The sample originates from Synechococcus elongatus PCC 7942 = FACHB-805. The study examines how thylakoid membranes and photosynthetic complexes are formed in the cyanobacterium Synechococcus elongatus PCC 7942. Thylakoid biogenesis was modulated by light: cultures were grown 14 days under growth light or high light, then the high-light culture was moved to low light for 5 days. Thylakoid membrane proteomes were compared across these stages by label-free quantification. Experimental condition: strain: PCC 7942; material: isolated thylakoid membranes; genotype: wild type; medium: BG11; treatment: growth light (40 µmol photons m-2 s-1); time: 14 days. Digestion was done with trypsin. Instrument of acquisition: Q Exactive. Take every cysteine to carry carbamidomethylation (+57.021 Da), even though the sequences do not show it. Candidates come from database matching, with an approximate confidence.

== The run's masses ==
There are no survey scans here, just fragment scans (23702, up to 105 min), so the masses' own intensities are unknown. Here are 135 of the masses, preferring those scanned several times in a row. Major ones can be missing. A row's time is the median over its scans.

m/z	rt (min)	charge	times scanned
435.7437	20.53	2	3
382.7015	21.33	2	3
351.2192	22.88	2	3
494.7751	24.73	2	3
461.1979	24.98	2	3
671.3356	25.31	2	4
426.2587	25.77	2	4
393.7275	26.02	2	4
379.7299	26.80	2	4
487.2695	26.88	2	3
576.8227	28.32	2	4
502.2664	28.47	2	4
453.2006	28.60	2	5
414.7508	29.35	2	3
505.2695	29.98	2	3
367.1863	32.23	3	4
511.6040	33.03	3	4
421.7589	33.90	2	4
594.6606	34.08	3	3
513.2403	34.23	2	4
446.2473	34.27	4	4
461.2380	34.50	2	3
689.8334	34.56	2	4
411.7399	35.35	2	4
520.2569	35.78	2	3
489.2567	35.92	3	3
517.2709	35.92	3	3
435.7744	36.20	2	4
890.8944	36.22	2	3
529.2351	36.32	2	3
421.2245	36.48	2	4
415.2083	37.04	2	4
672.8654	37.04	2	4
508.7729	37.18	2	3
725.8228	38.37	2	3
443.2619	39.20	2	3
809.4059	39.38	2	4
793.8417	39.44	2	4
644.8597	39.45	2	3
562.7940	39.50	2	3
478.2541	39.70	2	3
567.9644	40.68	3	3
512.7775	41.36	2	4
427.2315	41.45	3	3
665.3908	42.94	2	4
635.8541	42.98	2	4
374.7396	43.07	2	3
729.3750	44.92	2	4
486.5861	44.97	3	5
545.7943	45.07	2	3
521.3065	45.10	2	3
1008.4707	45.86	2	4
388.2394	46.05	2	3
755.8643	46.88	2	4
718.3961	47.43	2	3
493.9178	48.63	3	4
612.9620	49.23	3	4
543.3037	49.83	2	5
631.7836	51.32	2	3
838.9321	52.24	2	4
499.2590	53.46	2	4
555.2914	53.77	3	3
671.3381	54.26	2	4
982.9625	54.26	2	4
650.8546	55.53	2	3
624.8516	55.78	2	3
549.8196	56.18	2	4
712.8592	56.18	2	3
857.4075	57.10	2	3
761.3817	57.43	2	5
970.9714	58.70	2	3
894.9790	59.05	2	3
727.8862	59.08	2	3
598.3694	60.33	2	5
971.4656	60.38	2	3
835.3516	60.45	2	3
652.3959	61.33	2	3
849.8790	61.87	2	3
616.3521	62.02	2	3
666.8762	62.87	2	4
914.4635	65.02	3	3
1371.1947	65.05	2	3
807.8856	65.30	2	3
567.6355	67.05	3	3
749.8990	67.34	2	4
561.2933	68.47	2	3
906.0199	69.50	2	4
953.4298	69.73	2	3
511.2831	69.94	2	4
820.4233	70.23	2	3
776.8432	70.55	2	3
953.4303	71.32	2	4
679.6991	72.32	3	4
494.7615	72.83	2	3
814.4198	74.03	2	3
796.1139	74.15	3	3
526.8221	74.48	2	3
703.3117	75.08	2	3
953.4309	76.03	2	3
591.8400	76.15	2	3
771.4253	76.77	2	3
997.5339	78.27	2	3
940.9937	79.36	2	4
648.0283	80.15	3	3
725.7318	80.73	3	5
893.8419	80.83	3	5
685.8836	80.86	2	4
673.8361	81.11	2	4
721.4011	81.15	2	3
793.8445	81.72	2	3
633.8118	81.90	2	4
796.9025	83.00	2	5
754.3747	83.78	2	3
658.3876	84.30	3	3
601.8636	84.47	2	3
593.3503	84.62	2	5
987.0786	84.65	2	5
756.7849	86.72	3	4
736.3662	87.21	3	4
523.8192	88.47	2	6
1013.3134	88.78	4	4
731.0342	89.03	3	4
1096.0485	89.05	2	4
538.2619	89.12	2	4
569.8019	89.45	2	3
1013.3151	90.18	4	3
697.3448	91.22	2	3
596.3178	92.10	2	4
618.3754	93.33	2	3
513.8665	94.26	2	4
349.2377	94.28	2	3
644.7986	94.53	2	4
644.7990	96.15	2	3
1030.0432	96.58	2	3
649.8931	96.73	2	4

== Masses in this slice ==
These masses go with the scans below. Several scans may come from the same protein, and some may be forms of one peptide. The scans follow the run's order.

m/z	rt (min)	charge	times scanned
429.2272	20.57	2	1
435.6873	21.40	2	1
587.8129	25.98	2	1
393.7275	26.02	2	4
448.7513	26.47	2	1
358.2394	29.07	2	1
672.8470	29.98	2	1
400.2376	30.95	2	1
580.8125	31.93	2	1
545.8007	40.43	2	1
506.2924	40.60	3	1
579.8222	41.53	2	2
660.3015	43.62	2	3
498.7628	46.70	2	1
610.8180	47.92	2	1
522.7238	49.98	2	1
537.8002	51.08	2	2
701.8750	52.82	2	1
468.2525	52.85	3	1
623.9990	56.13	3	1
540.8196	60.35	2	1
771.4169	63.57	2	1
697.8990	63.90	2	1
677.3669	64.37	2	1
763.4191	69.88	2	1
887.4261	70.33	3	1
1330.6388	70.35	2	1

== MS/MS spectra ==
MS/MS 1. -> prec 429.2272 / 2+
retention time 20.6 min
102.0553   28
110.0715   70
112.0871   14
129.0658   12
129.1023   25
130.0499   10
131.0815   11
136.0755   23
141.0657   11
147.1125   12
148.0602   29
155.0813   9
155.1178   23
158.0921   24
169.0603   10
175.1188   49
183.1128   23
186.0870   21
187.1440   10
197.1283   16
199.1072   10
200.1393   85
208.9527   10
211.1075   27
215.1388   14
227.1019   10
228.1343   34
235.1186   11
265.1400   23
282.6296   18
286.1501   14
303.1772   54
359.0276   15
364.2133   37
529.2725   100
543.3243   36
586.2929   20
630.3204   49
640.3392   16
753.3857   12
Interpretation: NLTPEQR, 95%
Ions assigned:
102.0553	Imm-E
112.0871	Imm-R-NH3
158.0921	y1-NH3
175.1188	y1
187.1440	LT-CO internal
197.1283	LT-H2O internal
199.1072	TP internal
200.1393	a2
211.1075	b2-NH3
215.1388	LT internal
227.1019	PE internal
228.1343	b2
265.1400	y4²⁺
286.1501	y2-NH3
303.1772	y2
529.2725	y4
630.3204	y5

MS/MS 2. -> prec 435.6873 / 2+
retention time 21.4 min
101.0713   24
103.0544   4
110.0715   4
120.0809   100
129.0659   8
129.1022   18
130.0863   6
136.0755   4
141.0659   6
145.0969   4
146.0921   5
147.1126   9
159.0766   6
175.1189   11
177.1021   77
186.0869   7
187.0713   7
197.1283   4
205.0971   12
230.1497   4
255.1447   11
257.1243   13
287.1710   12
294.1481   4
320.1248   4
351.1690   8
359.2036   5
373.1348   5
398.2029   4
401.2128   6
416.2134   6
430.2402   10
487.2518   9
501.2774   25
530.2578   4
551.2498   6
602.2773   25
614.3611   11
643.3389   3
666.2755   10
Interpretation: GFDAEGM(+15.99)K, 99%
Ions assigned:
120.0809	Imm-F
129.1022	y1-H2O
130.0863	y1-NH3
147.1126	y1
159.0766	DA-CO internal
177.1021	a2
187.0713	DA internal
205.0971	b2
230.1497	y2-CH4SO
287.1710	y3-CH4SO
294.1481	y2
320.1248	b3
351.1690	y3
373.1348	DAEG internal
416.2134	y4-CH4SO
487.2518	y5-CH4SO
551.2498	y5
602.2773	y6-CH4SO
666.2755	y6
Likely interfering peptide: AGQIAASPR/2 at m/z 435.74, with b2 129.0659, y1 175.1189, b3 257.1243, y3 359.2036, y4 430.2402, y5 501.2774, y6 614.3611

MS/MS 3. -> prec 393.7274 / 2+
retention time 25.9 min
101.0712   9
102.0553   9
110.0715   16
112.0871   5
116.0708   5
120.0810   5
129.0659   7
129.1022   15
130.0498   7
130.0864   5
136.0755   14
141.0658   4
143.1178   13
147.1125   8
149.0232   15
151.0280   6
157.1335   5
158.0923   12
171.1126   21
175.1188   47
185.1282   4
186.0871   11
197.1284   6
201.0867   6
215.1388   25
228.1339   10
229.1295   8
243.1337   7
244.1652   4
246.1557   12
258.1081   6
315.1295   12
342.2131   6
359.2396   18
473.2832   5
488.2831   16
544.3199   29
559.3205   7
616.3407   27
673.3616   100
Interpretation: LEANLAR, 99%
Ions assigned:
102.0553	Imm-E
112.0871	Imm-R-NH3
157.1335	LA-CO internal
158.0923	y1-NH3
175.1188	y1
185.1282	LA internal
186.0871	AN internal
201.0867	EA internal
215.1388	a2
228.1339	NL internal
229.1295	y2-NH3
243.1337	b2
246.1557	y2
315.1295	EAN internal
342.2131	y3-NH3
359.2396	y3
473.2832	y4
544.3199	y5
673.3616	y6

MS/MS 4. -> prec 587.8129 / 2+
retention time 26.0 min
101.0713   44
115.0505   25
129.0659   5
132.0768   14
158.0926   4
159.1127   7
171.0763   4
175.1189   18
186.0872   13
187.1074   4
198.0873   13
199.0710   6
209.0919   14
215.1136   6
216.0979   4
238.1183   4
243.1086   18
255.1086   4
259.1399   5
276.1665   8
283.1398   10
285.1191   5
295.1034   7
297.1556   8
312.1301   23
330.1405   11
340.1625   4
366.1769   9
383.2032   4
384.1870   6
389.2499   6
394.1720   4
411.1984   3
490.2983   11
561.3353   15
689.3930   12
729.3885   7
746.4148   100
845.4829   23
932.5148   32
Interpretation: GGQSVGQATLTR, 99%
Ions assigned:
101.0713	Imm-Q
115.0505	b2
158.0926	y1-NH3
159.1127	SV-CO internal
175.1189	y1
186.0872	GQ internal
187.1074	SV internal
198.0873	QS-H2O internal
215.1136	a3
216.0979	QS internal
243.1086	b3
259.1399	y2-NH3
276.1665	y2
312.1301	b4-H2O
330.1405	b4
389.2499	y3
411.1984	b5-H2O
490.2983	y4
561.3353	y5
689.3930	y6
729.3885	y7-NH3
746.4148	y7
845.4829	y8
932.5148	y9

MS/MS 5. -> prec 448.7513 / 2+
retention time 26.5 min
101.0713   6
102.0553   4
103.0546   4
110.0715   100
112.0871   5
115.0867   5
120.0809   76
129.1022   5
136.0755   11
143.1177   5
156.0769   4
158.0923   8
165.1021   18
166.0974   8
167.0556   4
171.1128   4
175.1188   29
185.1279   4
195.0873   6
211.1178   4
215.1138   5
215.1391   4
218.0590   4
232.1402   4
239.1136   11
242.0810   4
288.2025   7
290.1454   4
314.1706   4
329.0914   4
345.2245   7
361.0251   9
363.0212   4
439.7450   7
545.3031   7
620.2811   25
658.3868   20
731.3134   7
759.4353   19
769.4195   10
Interpretation: HTLAEIGR, 99%
Ions assigned:
102.0553	Imm-E
110.0715	Imm-H
112.0871	Imm-R-NH3
143.1177	IG-CO internal
158.0923	y1-NH3
171.1128	IG internal
175.1188	y1
185.1279	LA internal
211.1178	a2
215.1138	y2-NH3
215.1391	TL internal
232.1402	y2
239.1136	b2
314.1706	LAE internal
345.2245	y3
439.7450	parent-H2O²⁺
545.3031	y5
658.3868	y6
759.4353	y7

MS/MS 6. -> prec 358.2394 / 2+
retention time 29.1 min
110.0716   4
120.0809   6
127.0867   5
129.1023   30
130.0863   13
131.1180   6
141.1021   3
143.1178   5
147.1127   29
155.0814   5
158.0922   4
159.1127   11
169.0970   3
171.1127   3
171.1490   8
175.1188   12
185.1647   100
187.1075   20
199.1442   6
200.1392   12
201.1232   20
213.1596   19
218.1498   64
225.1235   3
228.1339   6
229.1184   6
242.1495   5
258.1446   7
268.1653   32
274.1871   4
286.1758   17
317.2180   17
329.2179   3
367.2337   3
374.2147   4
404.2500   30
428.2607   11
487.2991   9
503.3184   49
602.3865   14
Interpretation: LVVSVAK, 99%
Ions assigned:
129.1023	y1-H2O
130.0863	y1-NH3
143.1178	VA-CO internal
147.1127	y1
159.1127	VS-CO internal
169.0970	VS-H2O internal
171.1127	VA internal
171.1490	VV-CO internal
185.1647	a2
187.1075	VS internal
199.1442	VV internal
200.1392	y2-H2O
201.1232	y2-NH3
213.1596	b2
218.1498	y2
258.1446	SVA internal
268.1653	VVS-H2O internal
286.1758	VVS internal
317.2180	y3
404.2500	y4
503.3184	y5
602.3865	y6

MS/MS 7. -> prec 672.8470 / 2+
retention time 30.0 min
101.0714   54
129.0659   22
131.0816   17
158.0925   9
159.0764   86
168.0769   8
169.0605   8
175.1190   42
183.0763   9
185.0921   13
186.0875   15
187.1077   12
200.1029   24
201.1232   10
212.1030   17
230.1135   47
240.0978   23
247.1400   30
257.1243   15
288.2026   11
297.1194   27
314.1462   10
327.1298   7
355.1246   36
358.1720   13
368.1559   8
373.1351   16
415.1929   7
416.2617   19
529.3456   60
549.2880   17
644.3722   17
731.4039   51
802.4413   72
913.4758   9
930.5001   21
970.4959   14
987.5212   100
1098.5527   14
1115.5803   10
Interpretation: TGAQGQASDIQIR, 99%
Ions assigned:
101.0714	Imm-Q
129.0659	GA internal
131.0816	a2
158.0925	y1-NH3
159.0764	b2
175.1190	y1
186.0875	QG internal
200.1029	AQ internal
212.1030	b3-H2O
230.1135	b3
257.1243	GAQ internal
288.2026	y2
314.1462	QGQ internal
358.1720	b4
415.1929	b5
416.2617	y3
529.3456	y4
549.2880	y10-H2O²⁺
644.3722	y5
731.4039	y6
802.4413	y7
913.4758	y8-NH3
930.5001	y8
970.4959	y9-NH3
987.5212	y9
1098.5527	y10-NH3
1115.5803	y10

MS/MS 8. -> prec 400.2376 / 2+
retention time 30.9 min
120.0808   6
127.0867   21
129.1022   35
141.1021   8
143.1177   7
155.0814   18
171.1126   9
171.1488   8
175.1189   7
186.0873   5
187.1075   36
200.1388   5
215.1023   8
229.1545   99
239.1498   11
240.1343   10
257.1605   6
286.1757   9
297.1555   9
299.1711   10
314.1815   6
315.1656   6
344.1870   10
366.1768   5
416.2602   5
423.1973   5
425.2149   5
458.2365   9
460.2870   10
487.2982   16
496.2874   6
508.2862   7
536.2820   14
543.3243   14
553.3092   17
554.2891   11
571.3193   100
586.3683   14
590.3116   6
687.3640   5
Interpretation: KQGISGPL, 98%
Ions assigned:
127.0867	GP-CO internal
143.1177	GI-CO internal
155.0814	GP internal
171.1126	GI internal
186.0873	QG internal
229.1545	y2
239.1498	b2-H2O
240.1343	b2-NH3
257.1605	b2
286.1757	y3
297.1555	b3-NH3
299.1711	QGI internal
314.1815	b3
315.1656	GISG internal
496.2874	b5-H2O
543.3243	a6
553.3092	b6-H2O
554.2891	b6-NH3
571.3193	b6

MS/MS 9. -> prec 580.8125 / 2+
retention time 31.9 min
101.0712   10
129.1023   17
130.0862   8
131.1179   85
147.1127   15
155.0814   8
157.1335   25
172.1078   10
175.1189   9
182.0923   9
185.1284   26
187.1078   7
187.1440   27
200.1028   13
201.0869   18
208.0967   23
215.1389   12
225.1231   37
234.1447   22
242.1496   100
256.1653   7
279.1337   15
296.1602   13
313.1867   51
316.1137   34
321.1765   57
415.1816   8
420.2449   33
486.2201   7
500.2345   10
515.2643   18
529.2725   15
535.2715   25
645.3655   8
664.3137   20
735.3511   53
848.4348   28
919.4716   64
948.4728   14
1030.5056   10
Interpretation: IQAIAEDVSSK, 99%
Ions assigned:
101.0712	Imm-Q
129.1023	y1-H2O
130.0862	y1-NH3
147.1127	y1
157.1335	AI-CO internal
172.1078	QA-CO internal
185.1284	AI internal
187.1078	VS internal
200.1028	QA internal
201.0869	AE internal
225.1231	b2-NH3
234.1447	y2
242.1496	b2
256.1653	AIA internal
296.1602	b3-NH3
313.1867	b3
316.1137	AED internal
321.1765	y3
415.1816	AEDV internal
420.2449	y4
515.2643	y10-H2O²⁺
535.2715	y5
664.3137	y6
735.3511	y7
848.4348	y8
919.4716	y9
1030.5056	y10-NH3

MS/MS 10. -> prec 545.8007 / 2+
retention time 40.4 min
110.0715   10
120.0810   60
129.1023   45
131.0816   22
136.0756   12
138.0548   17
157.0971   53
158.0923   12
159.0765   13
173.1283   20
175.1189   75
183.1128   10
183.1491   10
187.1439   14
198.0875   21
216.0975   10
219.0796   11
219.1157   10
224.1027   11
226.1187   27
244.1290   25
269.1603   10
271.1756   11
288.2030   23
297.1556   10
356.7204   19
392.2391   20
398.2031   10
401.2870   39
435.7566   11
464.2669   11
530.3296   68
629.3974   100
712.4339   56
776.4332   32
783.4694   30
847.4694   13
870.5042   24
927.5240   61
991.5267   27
Interpretation: VGSAM(+15.99)VELLR, 99%
Ions assigned:
129.1023	a2
131.0816	SA-CO internal
157.0971	b2
158.0923	y1-NH3
159.0765	SA internal
175.1189	y1
198.0875	GSA-H2O internal
216.0975	GSA internal
219.0796	AM(+15.99) internal
226.1187	b3-H2O
244.1290	b3
271.1756	y2-NH3
288.2030	y2
297.1556	b4-H2O
398.2031	b5-CH4SO
401.2870	y3
530.3296	y4
629.3974	y5
712.4339	y6-CH4SO
776.4332	y6
783.4694	y7-CH4SO
847.4694	y7
870.5042	y8-CH4SO
927.5240	y9-CH4SO
991.5267	y9

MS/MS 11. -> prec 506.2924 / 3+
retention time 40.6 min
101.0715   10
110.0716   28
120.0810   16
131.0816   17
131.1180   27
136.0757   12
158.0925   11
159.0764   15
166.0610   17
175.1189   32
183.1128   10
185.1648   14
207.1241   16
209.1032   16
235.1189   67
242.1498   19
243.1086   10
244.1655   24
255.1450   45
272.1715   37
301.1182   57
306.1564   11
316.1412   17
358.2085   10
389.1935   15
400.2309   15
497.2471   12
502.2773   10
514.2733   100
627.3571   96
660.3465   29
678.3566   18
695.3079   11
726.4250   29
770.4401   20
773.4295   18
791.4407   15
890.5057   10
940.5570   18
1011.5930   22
Interpretation: ASLPHATIVLNQPR, 99%
Ions assigned:
101.0715	Imm-Q
110.0716	Imm-H
131.0816	a2
158.0925	y1-NH3
159.0764	b2
175.1189	y1
207.1241	PH-CO internal
209.1032	HA internal
235.1189	PH internal
243.1086	NQ internal
244.1655	a3
255.1450	y2-NH3
272.1715	y2
306.1564	PHA internal
400.2309	y3
497.2471	y4-NH3
514.2733	y4
627.3571	y5
660.3465	b7-H2O
678.3566	b7
726.4250	y6
773.4295	b8-H2O
791.4407	b8
890.5057	b9
940.5570	y8
1011.5930	y9

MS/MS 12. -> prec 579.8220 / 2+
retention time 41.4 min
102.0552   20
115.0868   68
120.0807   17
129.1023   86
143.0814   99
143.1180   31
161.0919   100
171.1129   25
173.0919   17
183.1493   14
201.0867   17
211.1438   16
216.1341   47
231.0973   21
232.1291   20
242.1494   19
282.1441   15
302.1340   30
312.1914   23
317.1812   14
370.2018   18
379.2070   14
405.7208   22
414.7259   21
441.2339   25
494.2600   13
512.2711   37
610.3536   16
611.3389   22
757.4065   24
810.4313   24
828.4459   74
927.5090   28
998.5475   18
Interpretation: unknown

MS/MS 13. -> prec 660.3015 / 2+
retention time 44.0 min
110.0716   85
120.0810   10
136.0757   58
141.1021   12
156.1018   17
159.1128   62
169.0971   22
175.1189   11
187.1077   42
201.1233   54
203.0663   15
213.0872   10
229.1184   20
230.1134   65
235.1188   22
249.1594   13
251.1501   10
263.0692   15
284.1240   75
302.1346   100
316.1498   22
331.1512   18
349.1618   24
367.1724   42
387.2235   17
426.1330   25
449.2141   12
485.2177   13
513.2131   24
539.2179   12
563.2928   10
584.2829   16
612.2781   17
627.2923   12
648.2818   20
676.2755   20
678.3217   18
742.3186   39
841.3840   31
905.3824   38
Interpretation: no reliable match

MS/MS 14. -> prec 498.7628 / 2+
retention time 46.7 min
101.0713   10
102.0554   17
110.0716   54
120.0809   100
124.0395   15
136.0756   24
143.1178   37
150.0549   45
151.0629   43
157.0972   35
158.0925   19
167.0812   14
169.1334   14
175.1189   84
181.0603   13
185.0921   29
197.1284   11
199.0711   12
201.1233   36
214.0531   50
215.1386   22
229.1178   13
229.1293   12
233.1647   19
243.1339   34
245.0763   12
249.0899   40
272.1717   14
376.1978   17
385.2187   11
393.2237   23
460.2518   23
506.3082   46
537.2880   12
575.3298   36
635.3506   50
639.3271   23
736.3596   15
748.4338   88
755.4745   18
Interpretation: TM(+15.99)LEIFAR, 99%
Ions assigned:
102.0554	Imm-E
120.0809	Imm-F
158.0925	y1-NH3
175.1189	y1
185.0921	b2-CH4SO
215.1386	LE-CO internal
229.1293	y2-NH3
243.1339	LE internal
249.0899	b2
376.1978	y3-NH3
393.2237	y3
506.3082	y4
635.3506	y5
748.4338	y6

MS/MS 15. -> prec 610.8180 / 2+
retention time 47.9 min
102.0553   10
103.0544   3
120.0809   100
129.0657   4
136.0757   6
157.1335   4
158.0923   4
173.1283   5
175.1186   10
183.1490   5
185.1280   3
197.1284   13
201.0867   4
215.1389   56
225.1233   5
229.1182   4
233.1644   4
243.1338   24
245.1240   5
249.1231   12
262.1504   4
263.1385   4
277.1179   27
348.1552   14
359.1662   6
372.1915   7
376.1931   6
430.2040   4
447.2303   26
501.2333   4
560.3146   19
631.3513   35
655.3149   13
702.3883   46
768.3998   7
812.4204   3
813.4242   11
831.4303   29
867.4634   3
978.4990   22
Interpretation: ELFEAAIANSR, 99%
Ions assigned:
102.0553	a1
120.0809	Imm-F
157.1335	AI-CO internal
158.0923	y1-NH3
175.1186	y1
185.1280	AI internal
201.0867	EA internal
215.1389	a2
225.1233	b2-H2O
243.1338	b2
245.1240	y2-NH3
249.1231	FE-CO internal
262.1504	y2
277.1179	FE internal
348.1552	FEA internal
359.1662	y3-NH3
372.1915	b3-H2O
376.1931	y3
430.2040	y4-NH3
447.2303	y4
501.2333	b4-H2O
560.3146	y5
631.3513	y6
702.3883	y7
813.4242	y8-H2O
831.4303	y8
978.4990	y9

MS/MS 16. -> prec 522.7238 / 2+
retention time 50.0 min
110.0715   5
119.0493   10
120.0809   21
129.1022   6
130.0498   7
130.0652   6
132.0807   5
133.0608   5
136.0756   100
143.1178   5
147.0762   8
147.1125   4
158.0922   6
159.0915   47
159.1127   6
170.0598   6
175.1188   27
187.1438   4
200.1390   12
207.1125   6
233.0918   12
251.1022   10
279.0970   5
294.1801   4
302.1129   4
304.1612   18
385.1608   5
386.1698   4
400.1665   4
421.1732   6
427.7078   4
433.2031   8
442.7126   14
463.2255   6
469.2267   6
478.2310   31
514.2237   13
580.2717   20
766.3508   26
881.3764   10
Interpretation: YDWFEER, 99%
Ions assigned:
120.0809	Imm-F
136.0756	Imm-Y
158.0922	y1-NH3
159.0915	Imm-W
175.1188	y1
251.1022	a2
279.0970	b2
302.1129	DW internal
304.1612	y2
433.2031	y3
580.2717	y4
766.3508	y5
881.3764	y6

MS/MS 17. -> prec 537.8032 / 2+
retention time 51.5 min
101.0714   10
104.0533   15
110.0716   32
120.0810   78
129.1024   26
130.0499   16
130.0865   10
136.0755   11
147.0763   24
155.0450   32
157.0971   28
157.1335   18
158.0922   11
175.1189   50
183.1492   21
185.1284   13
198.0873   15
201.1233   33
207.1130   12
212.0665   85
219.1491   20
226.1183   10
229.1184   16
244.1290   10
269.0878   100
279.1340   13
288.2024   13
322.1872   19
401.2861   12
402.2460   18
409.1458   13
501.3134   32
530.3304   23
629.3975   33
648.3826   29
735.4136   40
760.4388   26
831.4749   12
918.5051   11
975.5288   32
Against scan 10, the neutral mass is about 16.00 Da lighter. The peaks in common include that scan's b2, b3, y1, y2, y3, y4 and y5. Moved by the same mass: that scan's y6 to 760.4388, y7 to 831.4749, y9 to 975.5288.
Interpretation: VGSAMVELLR, 99%
Ions assigned:
104.0533	Imm-M
129.1024	a2
157.0971	b2
158.0922	y1-NH3
175.1189	y1
226.1183	b3-H2O
244.1290	b3
288.2024	y2
401.2861	y3
530.3304	y4
629.3975	y5
760.4388	y6
831.4749	y7
918.5051	y8
975.5288	y9

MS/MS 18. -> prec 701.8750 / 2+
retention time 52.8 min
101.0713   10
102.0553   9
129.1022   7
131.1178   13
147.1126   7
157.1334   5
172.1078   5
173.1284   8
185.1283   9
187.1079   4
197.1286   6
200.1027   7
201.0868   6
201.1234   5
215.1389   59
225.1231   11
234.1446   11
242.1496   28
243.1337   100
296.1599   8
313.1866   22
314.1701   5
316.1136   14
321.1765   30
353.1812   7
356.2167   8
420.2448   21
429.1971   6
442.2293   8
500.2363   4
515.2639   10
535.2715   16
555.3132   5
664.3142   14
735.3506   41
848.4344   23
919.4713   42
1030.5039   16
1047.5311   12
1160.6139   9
Against scan 9, this peptide measures about 242.12 Da heavier. Recurring here: scan 9's y2, y3, y4, y5, y6, y7, y8 and y9. Shifted by that mass: that scan's b3 to 555.3132 (b5 here).
Interpretation: LEIQAIAEDVSSK, 99%
Ions assigned:
101.0713	Imm-Q
102.0553	Imm-E
129.1022	y1-H2O
147.1126	y1
157.1334	AI-CO internal
172.1078	QA-CO internal
185.1283	AI internal
187.1079	VS internal
200.1027	QA internal
201.0868	AE internal
215.1389	a2
225.1231	b2-H2O
234.1446	y2
242.1496	IQ internal
243.1337	b2
296.1599	IAE-H2O internal
313.1866	IQA internal
314.1701	IAE internal
316.1136	AED internal
321.1765	y3
356.2167	b3
420.2448	y4
429.1971	IAED internal
442.2293	EIQA internal
515.2639	y10-H2O²⁺
535.2715	y5
555.3132	b5
664.3142	y6
735.3506	y7
848.4344	y8
919.4713	y9
1030.5039	y10-NH3
1047.5311	y10
1160.6139	y11

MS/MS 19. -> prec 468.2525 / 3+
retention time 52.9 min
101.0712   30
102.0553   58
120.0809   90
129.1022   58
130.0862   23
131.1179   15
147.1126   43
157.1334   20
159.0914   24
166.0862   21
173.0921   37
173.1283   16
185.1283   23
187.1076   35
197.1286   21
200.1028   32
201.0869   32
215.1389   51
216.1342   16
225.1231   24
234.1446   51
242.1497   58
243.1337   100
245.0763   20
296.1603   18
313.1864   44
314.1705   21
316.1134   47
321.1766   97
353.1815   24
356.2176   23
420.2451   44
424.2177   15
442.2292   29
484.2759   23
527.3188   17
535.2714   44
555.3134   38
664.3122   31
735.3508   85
Same neutral mass as scan 18, in a different charge state and at about the same time. The peaks in common include that scan's b5, y1, y2, y3, y4, y5, y6 and y7.
Interpretation: LEIQAIAEDVSSK, 99%
Ions assigned:
101.0712	Imm-Q
102.0553	Imm-E
129.1022	y1-H2O
130.0862	y1-NH3
147.1126	y1
157.1334	AI-CO internal
173.0921	AE-CO internal
185.1283	AI internal
187.1076	VS internal
200.1028	QA internal
201.0869	AE internal
215.1389	a2
216.1342	y2-H2O
225.1231	b2-H2O
234.1446	y2
242.1497	IQ internal
243.1337	b2
245.0763	ED internal
296.1603	IAE-H2O internal
313.1864	IQA internal
314.1705	IAE internal
316.1134	AED internal
321.1766	y3
356.2176	b3
420.2451	y4
442.2292	EIQA internal
484.2759	b4
527.3188	a5
535.2714	y5
555.3134	b5
664.3122	y6
735.3508	y7

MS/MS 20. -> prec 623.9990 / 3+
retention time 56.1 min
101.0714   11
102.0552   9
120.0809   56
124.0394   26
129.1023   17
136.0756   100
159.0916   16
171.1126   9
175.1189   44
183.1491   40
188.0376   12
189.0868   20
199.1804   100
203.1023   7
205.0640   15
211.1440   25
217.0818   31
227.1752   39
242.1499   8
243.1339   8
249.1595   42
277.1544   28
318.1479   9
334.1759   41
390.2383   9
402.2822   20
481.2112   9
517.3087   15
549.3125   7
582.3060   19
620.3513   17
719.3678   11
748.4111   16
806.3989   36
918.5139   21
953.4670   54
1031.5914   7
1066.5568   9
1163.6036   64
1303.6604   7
Interpretation: IIYLGM(+15.99)PLFSSDDVKR, 99%
Ions assigned:
120.0809	Imm-F
136.0756	Imm-Y
171.1126	LG internal
175.1189	y1
183.1491	PL-CO internal
199.1804	a2
205.0640	GM(+15.99) internal
211.1440	PL internal
227.1752	b2
249.1595	IY-CO internal
277.1544	IY internal
318.1479	LGM(+15.99) internal
334.1759	YLG internal
390.2383	b3
402.2822	y3
481.2112	YLGM(+15.99) internal
517.3087	y4
582.3060	y10²⁺
719.3678	y6
806.3989	y7
953.4670	y8
1066.5568	y9
1163.6036	y10
1303.6604	y12-CH4SO

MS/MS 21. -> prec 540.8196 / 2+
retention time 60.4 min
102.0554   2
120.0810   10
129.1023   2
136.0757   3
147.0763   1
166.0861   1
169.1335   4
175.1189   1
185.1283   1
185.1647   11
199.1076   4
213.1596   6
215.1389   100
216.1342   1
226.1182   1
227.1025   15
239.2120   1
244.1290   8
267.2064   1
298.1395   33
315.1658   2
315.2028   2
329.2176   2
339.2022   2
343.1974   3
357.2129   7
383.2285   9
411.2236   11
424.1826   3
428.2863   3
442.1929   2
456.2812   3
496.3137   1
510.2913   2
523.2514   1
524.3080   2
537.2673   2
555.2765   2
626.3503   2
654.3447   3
Interpretation: IVSGVPEAIPV, 65%
Ions assigned:
102.0554	Imm-E
185.1283	AI internal
185.1647	a2
199.1076	PE-CO internal
213.1596	b2
215.1389	y2
226.1182	VSG-H2O internal
227.1025	PE internal
244.1290	VSG internal
298.1395	PEA internal
329.2176	a4
339.2022	b4-H2O
343.1974	VSGV internal
357.2129	b4
411.2236	PEAI internal
428.2863	a5
456.2812	b5
510.2913	y5-H2O

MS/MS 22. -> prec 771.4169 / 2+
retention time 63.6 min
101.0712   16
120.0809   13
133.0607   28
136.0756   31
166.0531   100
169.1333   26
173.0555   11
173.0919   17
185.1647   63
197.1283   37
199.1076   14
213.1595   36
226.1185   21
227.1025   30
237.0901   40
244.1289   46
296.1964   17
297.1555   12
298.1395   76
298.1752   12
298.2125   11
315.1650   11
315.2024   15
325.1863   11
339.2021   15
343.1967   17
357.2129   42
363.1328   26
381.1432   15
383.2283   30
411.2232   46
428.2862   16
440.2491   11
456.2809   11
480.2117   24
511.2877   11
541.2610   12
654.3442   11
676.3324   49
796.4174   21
Interpretation: IVSGVPEAIPVVGSAM(+15.99), 99%
Ions assigned:
166.0531	y1
169.1333	VP-CO internal
173.0919	y2-CH4SO
185.1647	a2
197.1283	VP internal
199.1076	PE-CO internal
213.1595	b2
226.1185	VSG-H2O internal
227.1025	PE internal
237.0901	y2
244.1289	VSG internal
296.1964	PVV internal
298.1395	PEA internal
315.1650	VGSA internal
339.2021	b4-H2O
343.1967	VSGV internal
357.2129	b4
363.1328	y4-H2O
381.1432	y4
411.2232	PEAI internal
428.2862	a5
440.2491	PVVGS internal
456.2809	b5
480.2117	y5
511.2877	PVVGSA internal
676.3324	y7

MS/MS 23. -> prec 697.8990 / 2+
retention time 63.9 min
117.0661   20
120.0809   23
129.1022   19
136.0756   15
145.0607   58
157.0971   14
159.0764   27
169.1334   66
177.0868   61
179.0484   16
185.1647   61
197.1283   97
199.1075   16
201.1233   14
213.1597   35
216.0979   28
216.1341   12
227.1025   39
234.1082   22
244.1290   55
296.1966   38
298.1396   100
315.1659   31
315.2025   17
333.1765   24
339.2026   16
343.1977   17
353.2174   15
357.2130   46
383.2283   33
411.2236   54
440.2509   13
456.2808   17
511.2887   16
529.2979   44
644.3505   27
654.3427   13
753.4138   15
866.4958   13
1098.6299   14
Compared with scan 22, the neutral mass is about 147.04 Da lighter. Recurring here: that scan's b2, b4 and b5. Moved by the same mass: scan 22's y4 to 234.1082 (y3 here), y5 to 333.1765 (y4 here), y7 to 529.2979 (y6 here).
Interpretation: IVSGVPEAIPVVGSA, 99%
Ions assigned:
159.0764	y2-H2O
177.0868	y2
185.1647	a2
213.1597	b2
216.0979	y3-H2O
234.1082	y3
244.1290	VSG internal
296.1966	PVV internal
298.1396	PEA internal
315.1659	y4-H2O
333.1765	y4
339.2026	b4-H2O
343.1977	VSGV internal
353.2174	PVVG internal
357.2130	b4
411.2236	PEAI internal
440.2509	PVVGS internal
456.2808	b5
511.2887	y6-H2O
529.2979	y6
753.4138	b8
866.4958	b9

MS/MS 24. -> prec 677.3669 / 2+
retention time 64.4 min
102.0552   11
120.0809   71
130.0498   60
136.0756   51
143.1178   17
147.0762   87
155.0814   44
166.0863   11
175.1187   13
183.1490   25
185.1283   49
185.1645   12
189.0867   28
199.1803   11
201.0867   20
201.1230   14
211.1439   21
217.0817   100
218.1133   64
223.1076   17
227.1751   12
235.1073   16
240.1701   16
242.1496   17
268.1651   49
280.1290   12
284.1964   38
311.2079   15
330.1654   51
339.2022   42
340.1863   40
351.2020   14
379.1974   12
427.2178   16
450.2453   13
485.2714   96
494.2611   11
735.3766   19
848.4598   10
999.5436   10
Interpretation: unidentified

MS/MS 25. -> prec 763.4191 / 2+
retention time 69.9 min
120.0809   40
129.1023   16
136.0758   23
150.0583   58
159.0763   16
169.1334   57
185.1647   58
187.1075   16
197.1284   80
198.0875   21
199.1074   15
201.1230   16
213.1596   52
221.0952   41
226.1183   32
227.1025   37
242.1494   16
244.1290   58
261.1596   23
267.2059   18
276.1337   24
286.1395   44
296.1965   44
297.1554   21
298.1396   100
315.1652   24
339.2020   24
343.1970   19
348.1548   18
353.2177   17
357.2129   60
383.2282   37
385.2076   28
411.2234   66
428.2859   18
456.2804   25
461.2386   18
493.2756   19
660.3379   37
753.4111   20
Against scan 22, the neutral mass is about 16.00 Da lighter. Shared peaks include scan 22's b2, b4 and b5. Moved by the same mass: that scan's y1 to 150.0583, y2 to 221.0952, y7 to 660.3379.
Interpretation: IVSGVPEAIPVVGSAM, 90%
Ions assigned:
150.0583	y1
185.1647	a2
213.1596	b2
221.0952	y2
226.1183	VSG-H2O internal
244.1290	VSG internal
296.1965	PVV internal
298.1396	PEA internal
315.1652	VGSA internal
339.2020	b4-H2O
343.1970	VSGV internal
353.2177	PVVG internal
357.2129	b4
411.2234	PEAI internal
428.2859	a5
456.2804	b5
660.3379	y7
753.4111	b8

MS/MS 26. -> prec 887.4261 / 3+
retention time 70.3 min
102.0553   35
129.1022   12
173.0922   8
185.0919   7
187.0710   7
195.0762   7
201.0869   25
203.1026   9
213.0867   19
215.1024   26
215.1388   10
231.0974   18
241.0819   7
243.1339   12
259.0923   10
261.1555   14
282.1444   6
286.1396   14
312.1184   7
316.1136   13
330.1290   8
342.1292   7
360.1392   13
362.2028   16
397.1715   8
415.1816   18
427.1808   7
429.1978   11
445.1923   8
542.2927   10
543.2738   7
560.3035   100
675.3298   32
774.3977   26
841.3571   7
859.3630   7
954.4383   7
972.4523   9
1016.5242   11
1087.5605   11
Interpretation: VDAELDDTLLETEEAEIVDPTTNK, 99%
Ions assigned:
102.0553	Imm-E
129.1022	y1-H2O
173.0922	y3-NH3²⁺
185.0919	DP-CO internal
187.0710	DA internal
201.0869	AE internal
203.1026	TT internal
213.0867	DP internal
215.1024	b2
215.1388	TL internal
231.0974	ET internal
241.0819	EE-H2O internal
243.1339	EL internal
259.0923	EE internal
261.1555	y2
286.1396	b3
312.1184	EEA-H2O internal
316.1136	DAE internal
330.1290	EEA internal
342.1292	ETE-H2O internal
360.1392	ETE internal
362.2028	y3
397.1715	b4-H2O
415.1816	b4
429.1978	DAEL internal
445.1923	LDDT internal
542.2927	y5-H2O
543.2738	y5-NH3
560.3035	y5
675.3298	y6
774.3977	y7
841.3571	b8-H2O
859.3630	b8
954.4383	b9-H2O
972.4523	b9
1016.5242	y9
1087.5605	y10

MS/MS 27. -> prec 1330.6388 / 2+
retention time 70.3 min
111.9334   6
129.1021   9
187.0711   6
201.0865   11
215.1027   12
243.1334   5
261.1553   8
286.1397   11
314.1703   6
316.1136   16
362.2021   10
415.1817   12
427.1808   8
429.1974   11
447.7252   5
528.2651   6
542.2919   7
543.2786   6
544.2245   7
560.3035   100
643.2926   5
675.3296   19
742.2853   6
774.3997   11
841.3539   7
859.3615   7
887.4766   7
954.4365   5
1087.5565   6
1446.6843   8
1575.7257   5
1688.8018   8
Same neutral mass as scan 26, in a different charge state and at about the same time. The peaks in common include scan 26's b4, b8, y2, y3, y5, y6, y7 and y10.
Interpretation: VDAELDDTLLETEEAEIVDPTTNK, 99%
Ions assigned:
129.1021	y1-H2O
187.0711	DA internal
201.0865	AE internal
215.1027	b2
243.1334	EL internal
261.1553	y2
286.1397	b3
314.1703	AEL internal
316.1136	DAE internal
362.2021	y3
415.1817	b4
429.1974	DAEL internal
528.2651	b5
542.2919	y5-H2O
543.2786	y5-NH3
560.3035	y5
643.2926	b6
675.3296	y6
774.3997	y7
841.3539	b8-H2O
859.3615	b8
887.4766	y8
954.4365	b9-H2O
1087.5565	y10
1446.6843	y13
1575.7257	y14
1688.8018	y15

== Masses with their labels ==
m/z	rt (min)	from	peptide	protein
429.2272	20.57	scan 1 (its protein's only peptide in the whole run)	NLTPEQR	Uncharacterized protein (Q31M89) (rests on one peptide)
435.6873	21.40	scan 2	GFDAEGM(+15.99)K	ATP-binding region, ATPase-like (Q79N42)
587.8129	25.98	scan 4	GGQSVGQATLTR	petB
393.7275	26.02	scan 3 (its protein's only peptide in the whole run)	LEANLAR	Diacylglycerol kinase (Q31R86) (rests on one peptide)
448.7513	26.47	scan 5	HTLAEIGR	sigA4
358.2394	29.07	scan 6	LVVSVAK	sigA4 (or a close relative)
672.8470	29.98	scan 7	TGAQGQASDIQIR	clpR
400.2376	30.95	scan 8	KQGISGPL	petB
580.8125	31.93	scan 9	IQAIAEDVSSK	petB
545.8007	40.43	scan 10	VGSAM(+15.99)VELLR	petB
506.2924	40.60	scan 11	ASLPHATIVLNQPR	clpR
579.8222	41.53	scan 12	unlabelled	-
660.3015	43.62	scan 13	unlabelled	-
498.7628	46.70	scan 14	TM(+15.99)LEIFAR	clpR
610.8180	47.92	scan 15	ELFEAAIANSR	ATP-binding region, ATPase-like (Q79N42)
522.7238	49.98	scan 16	YDWFEER	petB
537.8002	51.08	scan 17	VGSAMVELLR	petB
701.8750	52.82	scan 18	LEIQAIAEDVSSK	petB
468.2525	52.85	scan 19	LEIQAIAEDVSSK	petB
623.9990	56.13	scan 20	IIYLGM(+15.99)PLFSSDDVKR	clpR
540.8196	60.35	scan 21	IVSGVPEAIPV (uncertain)	petB, if the peptide is right
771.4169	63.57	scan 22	IVSGVPEAIPVVGSAM(+15.99)	petB
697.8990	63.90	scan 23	IVSGVPEAIPVVGSA	petB
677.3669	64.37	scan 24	unlabelled	-
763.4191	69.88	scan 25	IVSGVPEAIPVVGSAM	petB
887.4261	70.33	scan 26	VDAELDDTLLETEEAEIVDPTTNK	ATP-binding region, ATPase-like (Q79N42)
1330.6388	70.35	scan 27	VDAELDDTLLETEEAEIVDPTTNK	ATP-binding region, ATPase-like (Q79N42)

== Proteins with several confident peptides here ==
- Scans 2, 15, 26 and 27: 3 peptides of ATP-binding region, ATPase-like (SEM0037, Q79N42). These scans cover residues 474-497, 505-515 and 614-621 of its 638 residues.
- Scans 4, 8, 9, 10, 16, 17, 18, 19, 22, 23 and 25: 8 peptides of Cytochrome b6 (petB, Q54711). These scans cover residues 5-24, 150-182 and 208-215 of its 215 residues. Scan 21 may belong here too.
- Scans 5 and 6: 2 peptides of RNA polymerase sigma factor SigA4 (sigA4, Q31QR8). These scans cover residues 85-91 and 271-278 of its 311 residues. 1 of the peptides could also come from a close relative.
- Scans 7, 11, 14 and 20: 4 peptides of Putative ATP-dependent Clp protease proteolytic subunit-like (clpR, Q9L4P4). These scans cover residues 34-49, 137-163 and 173-180 of its 228 residues.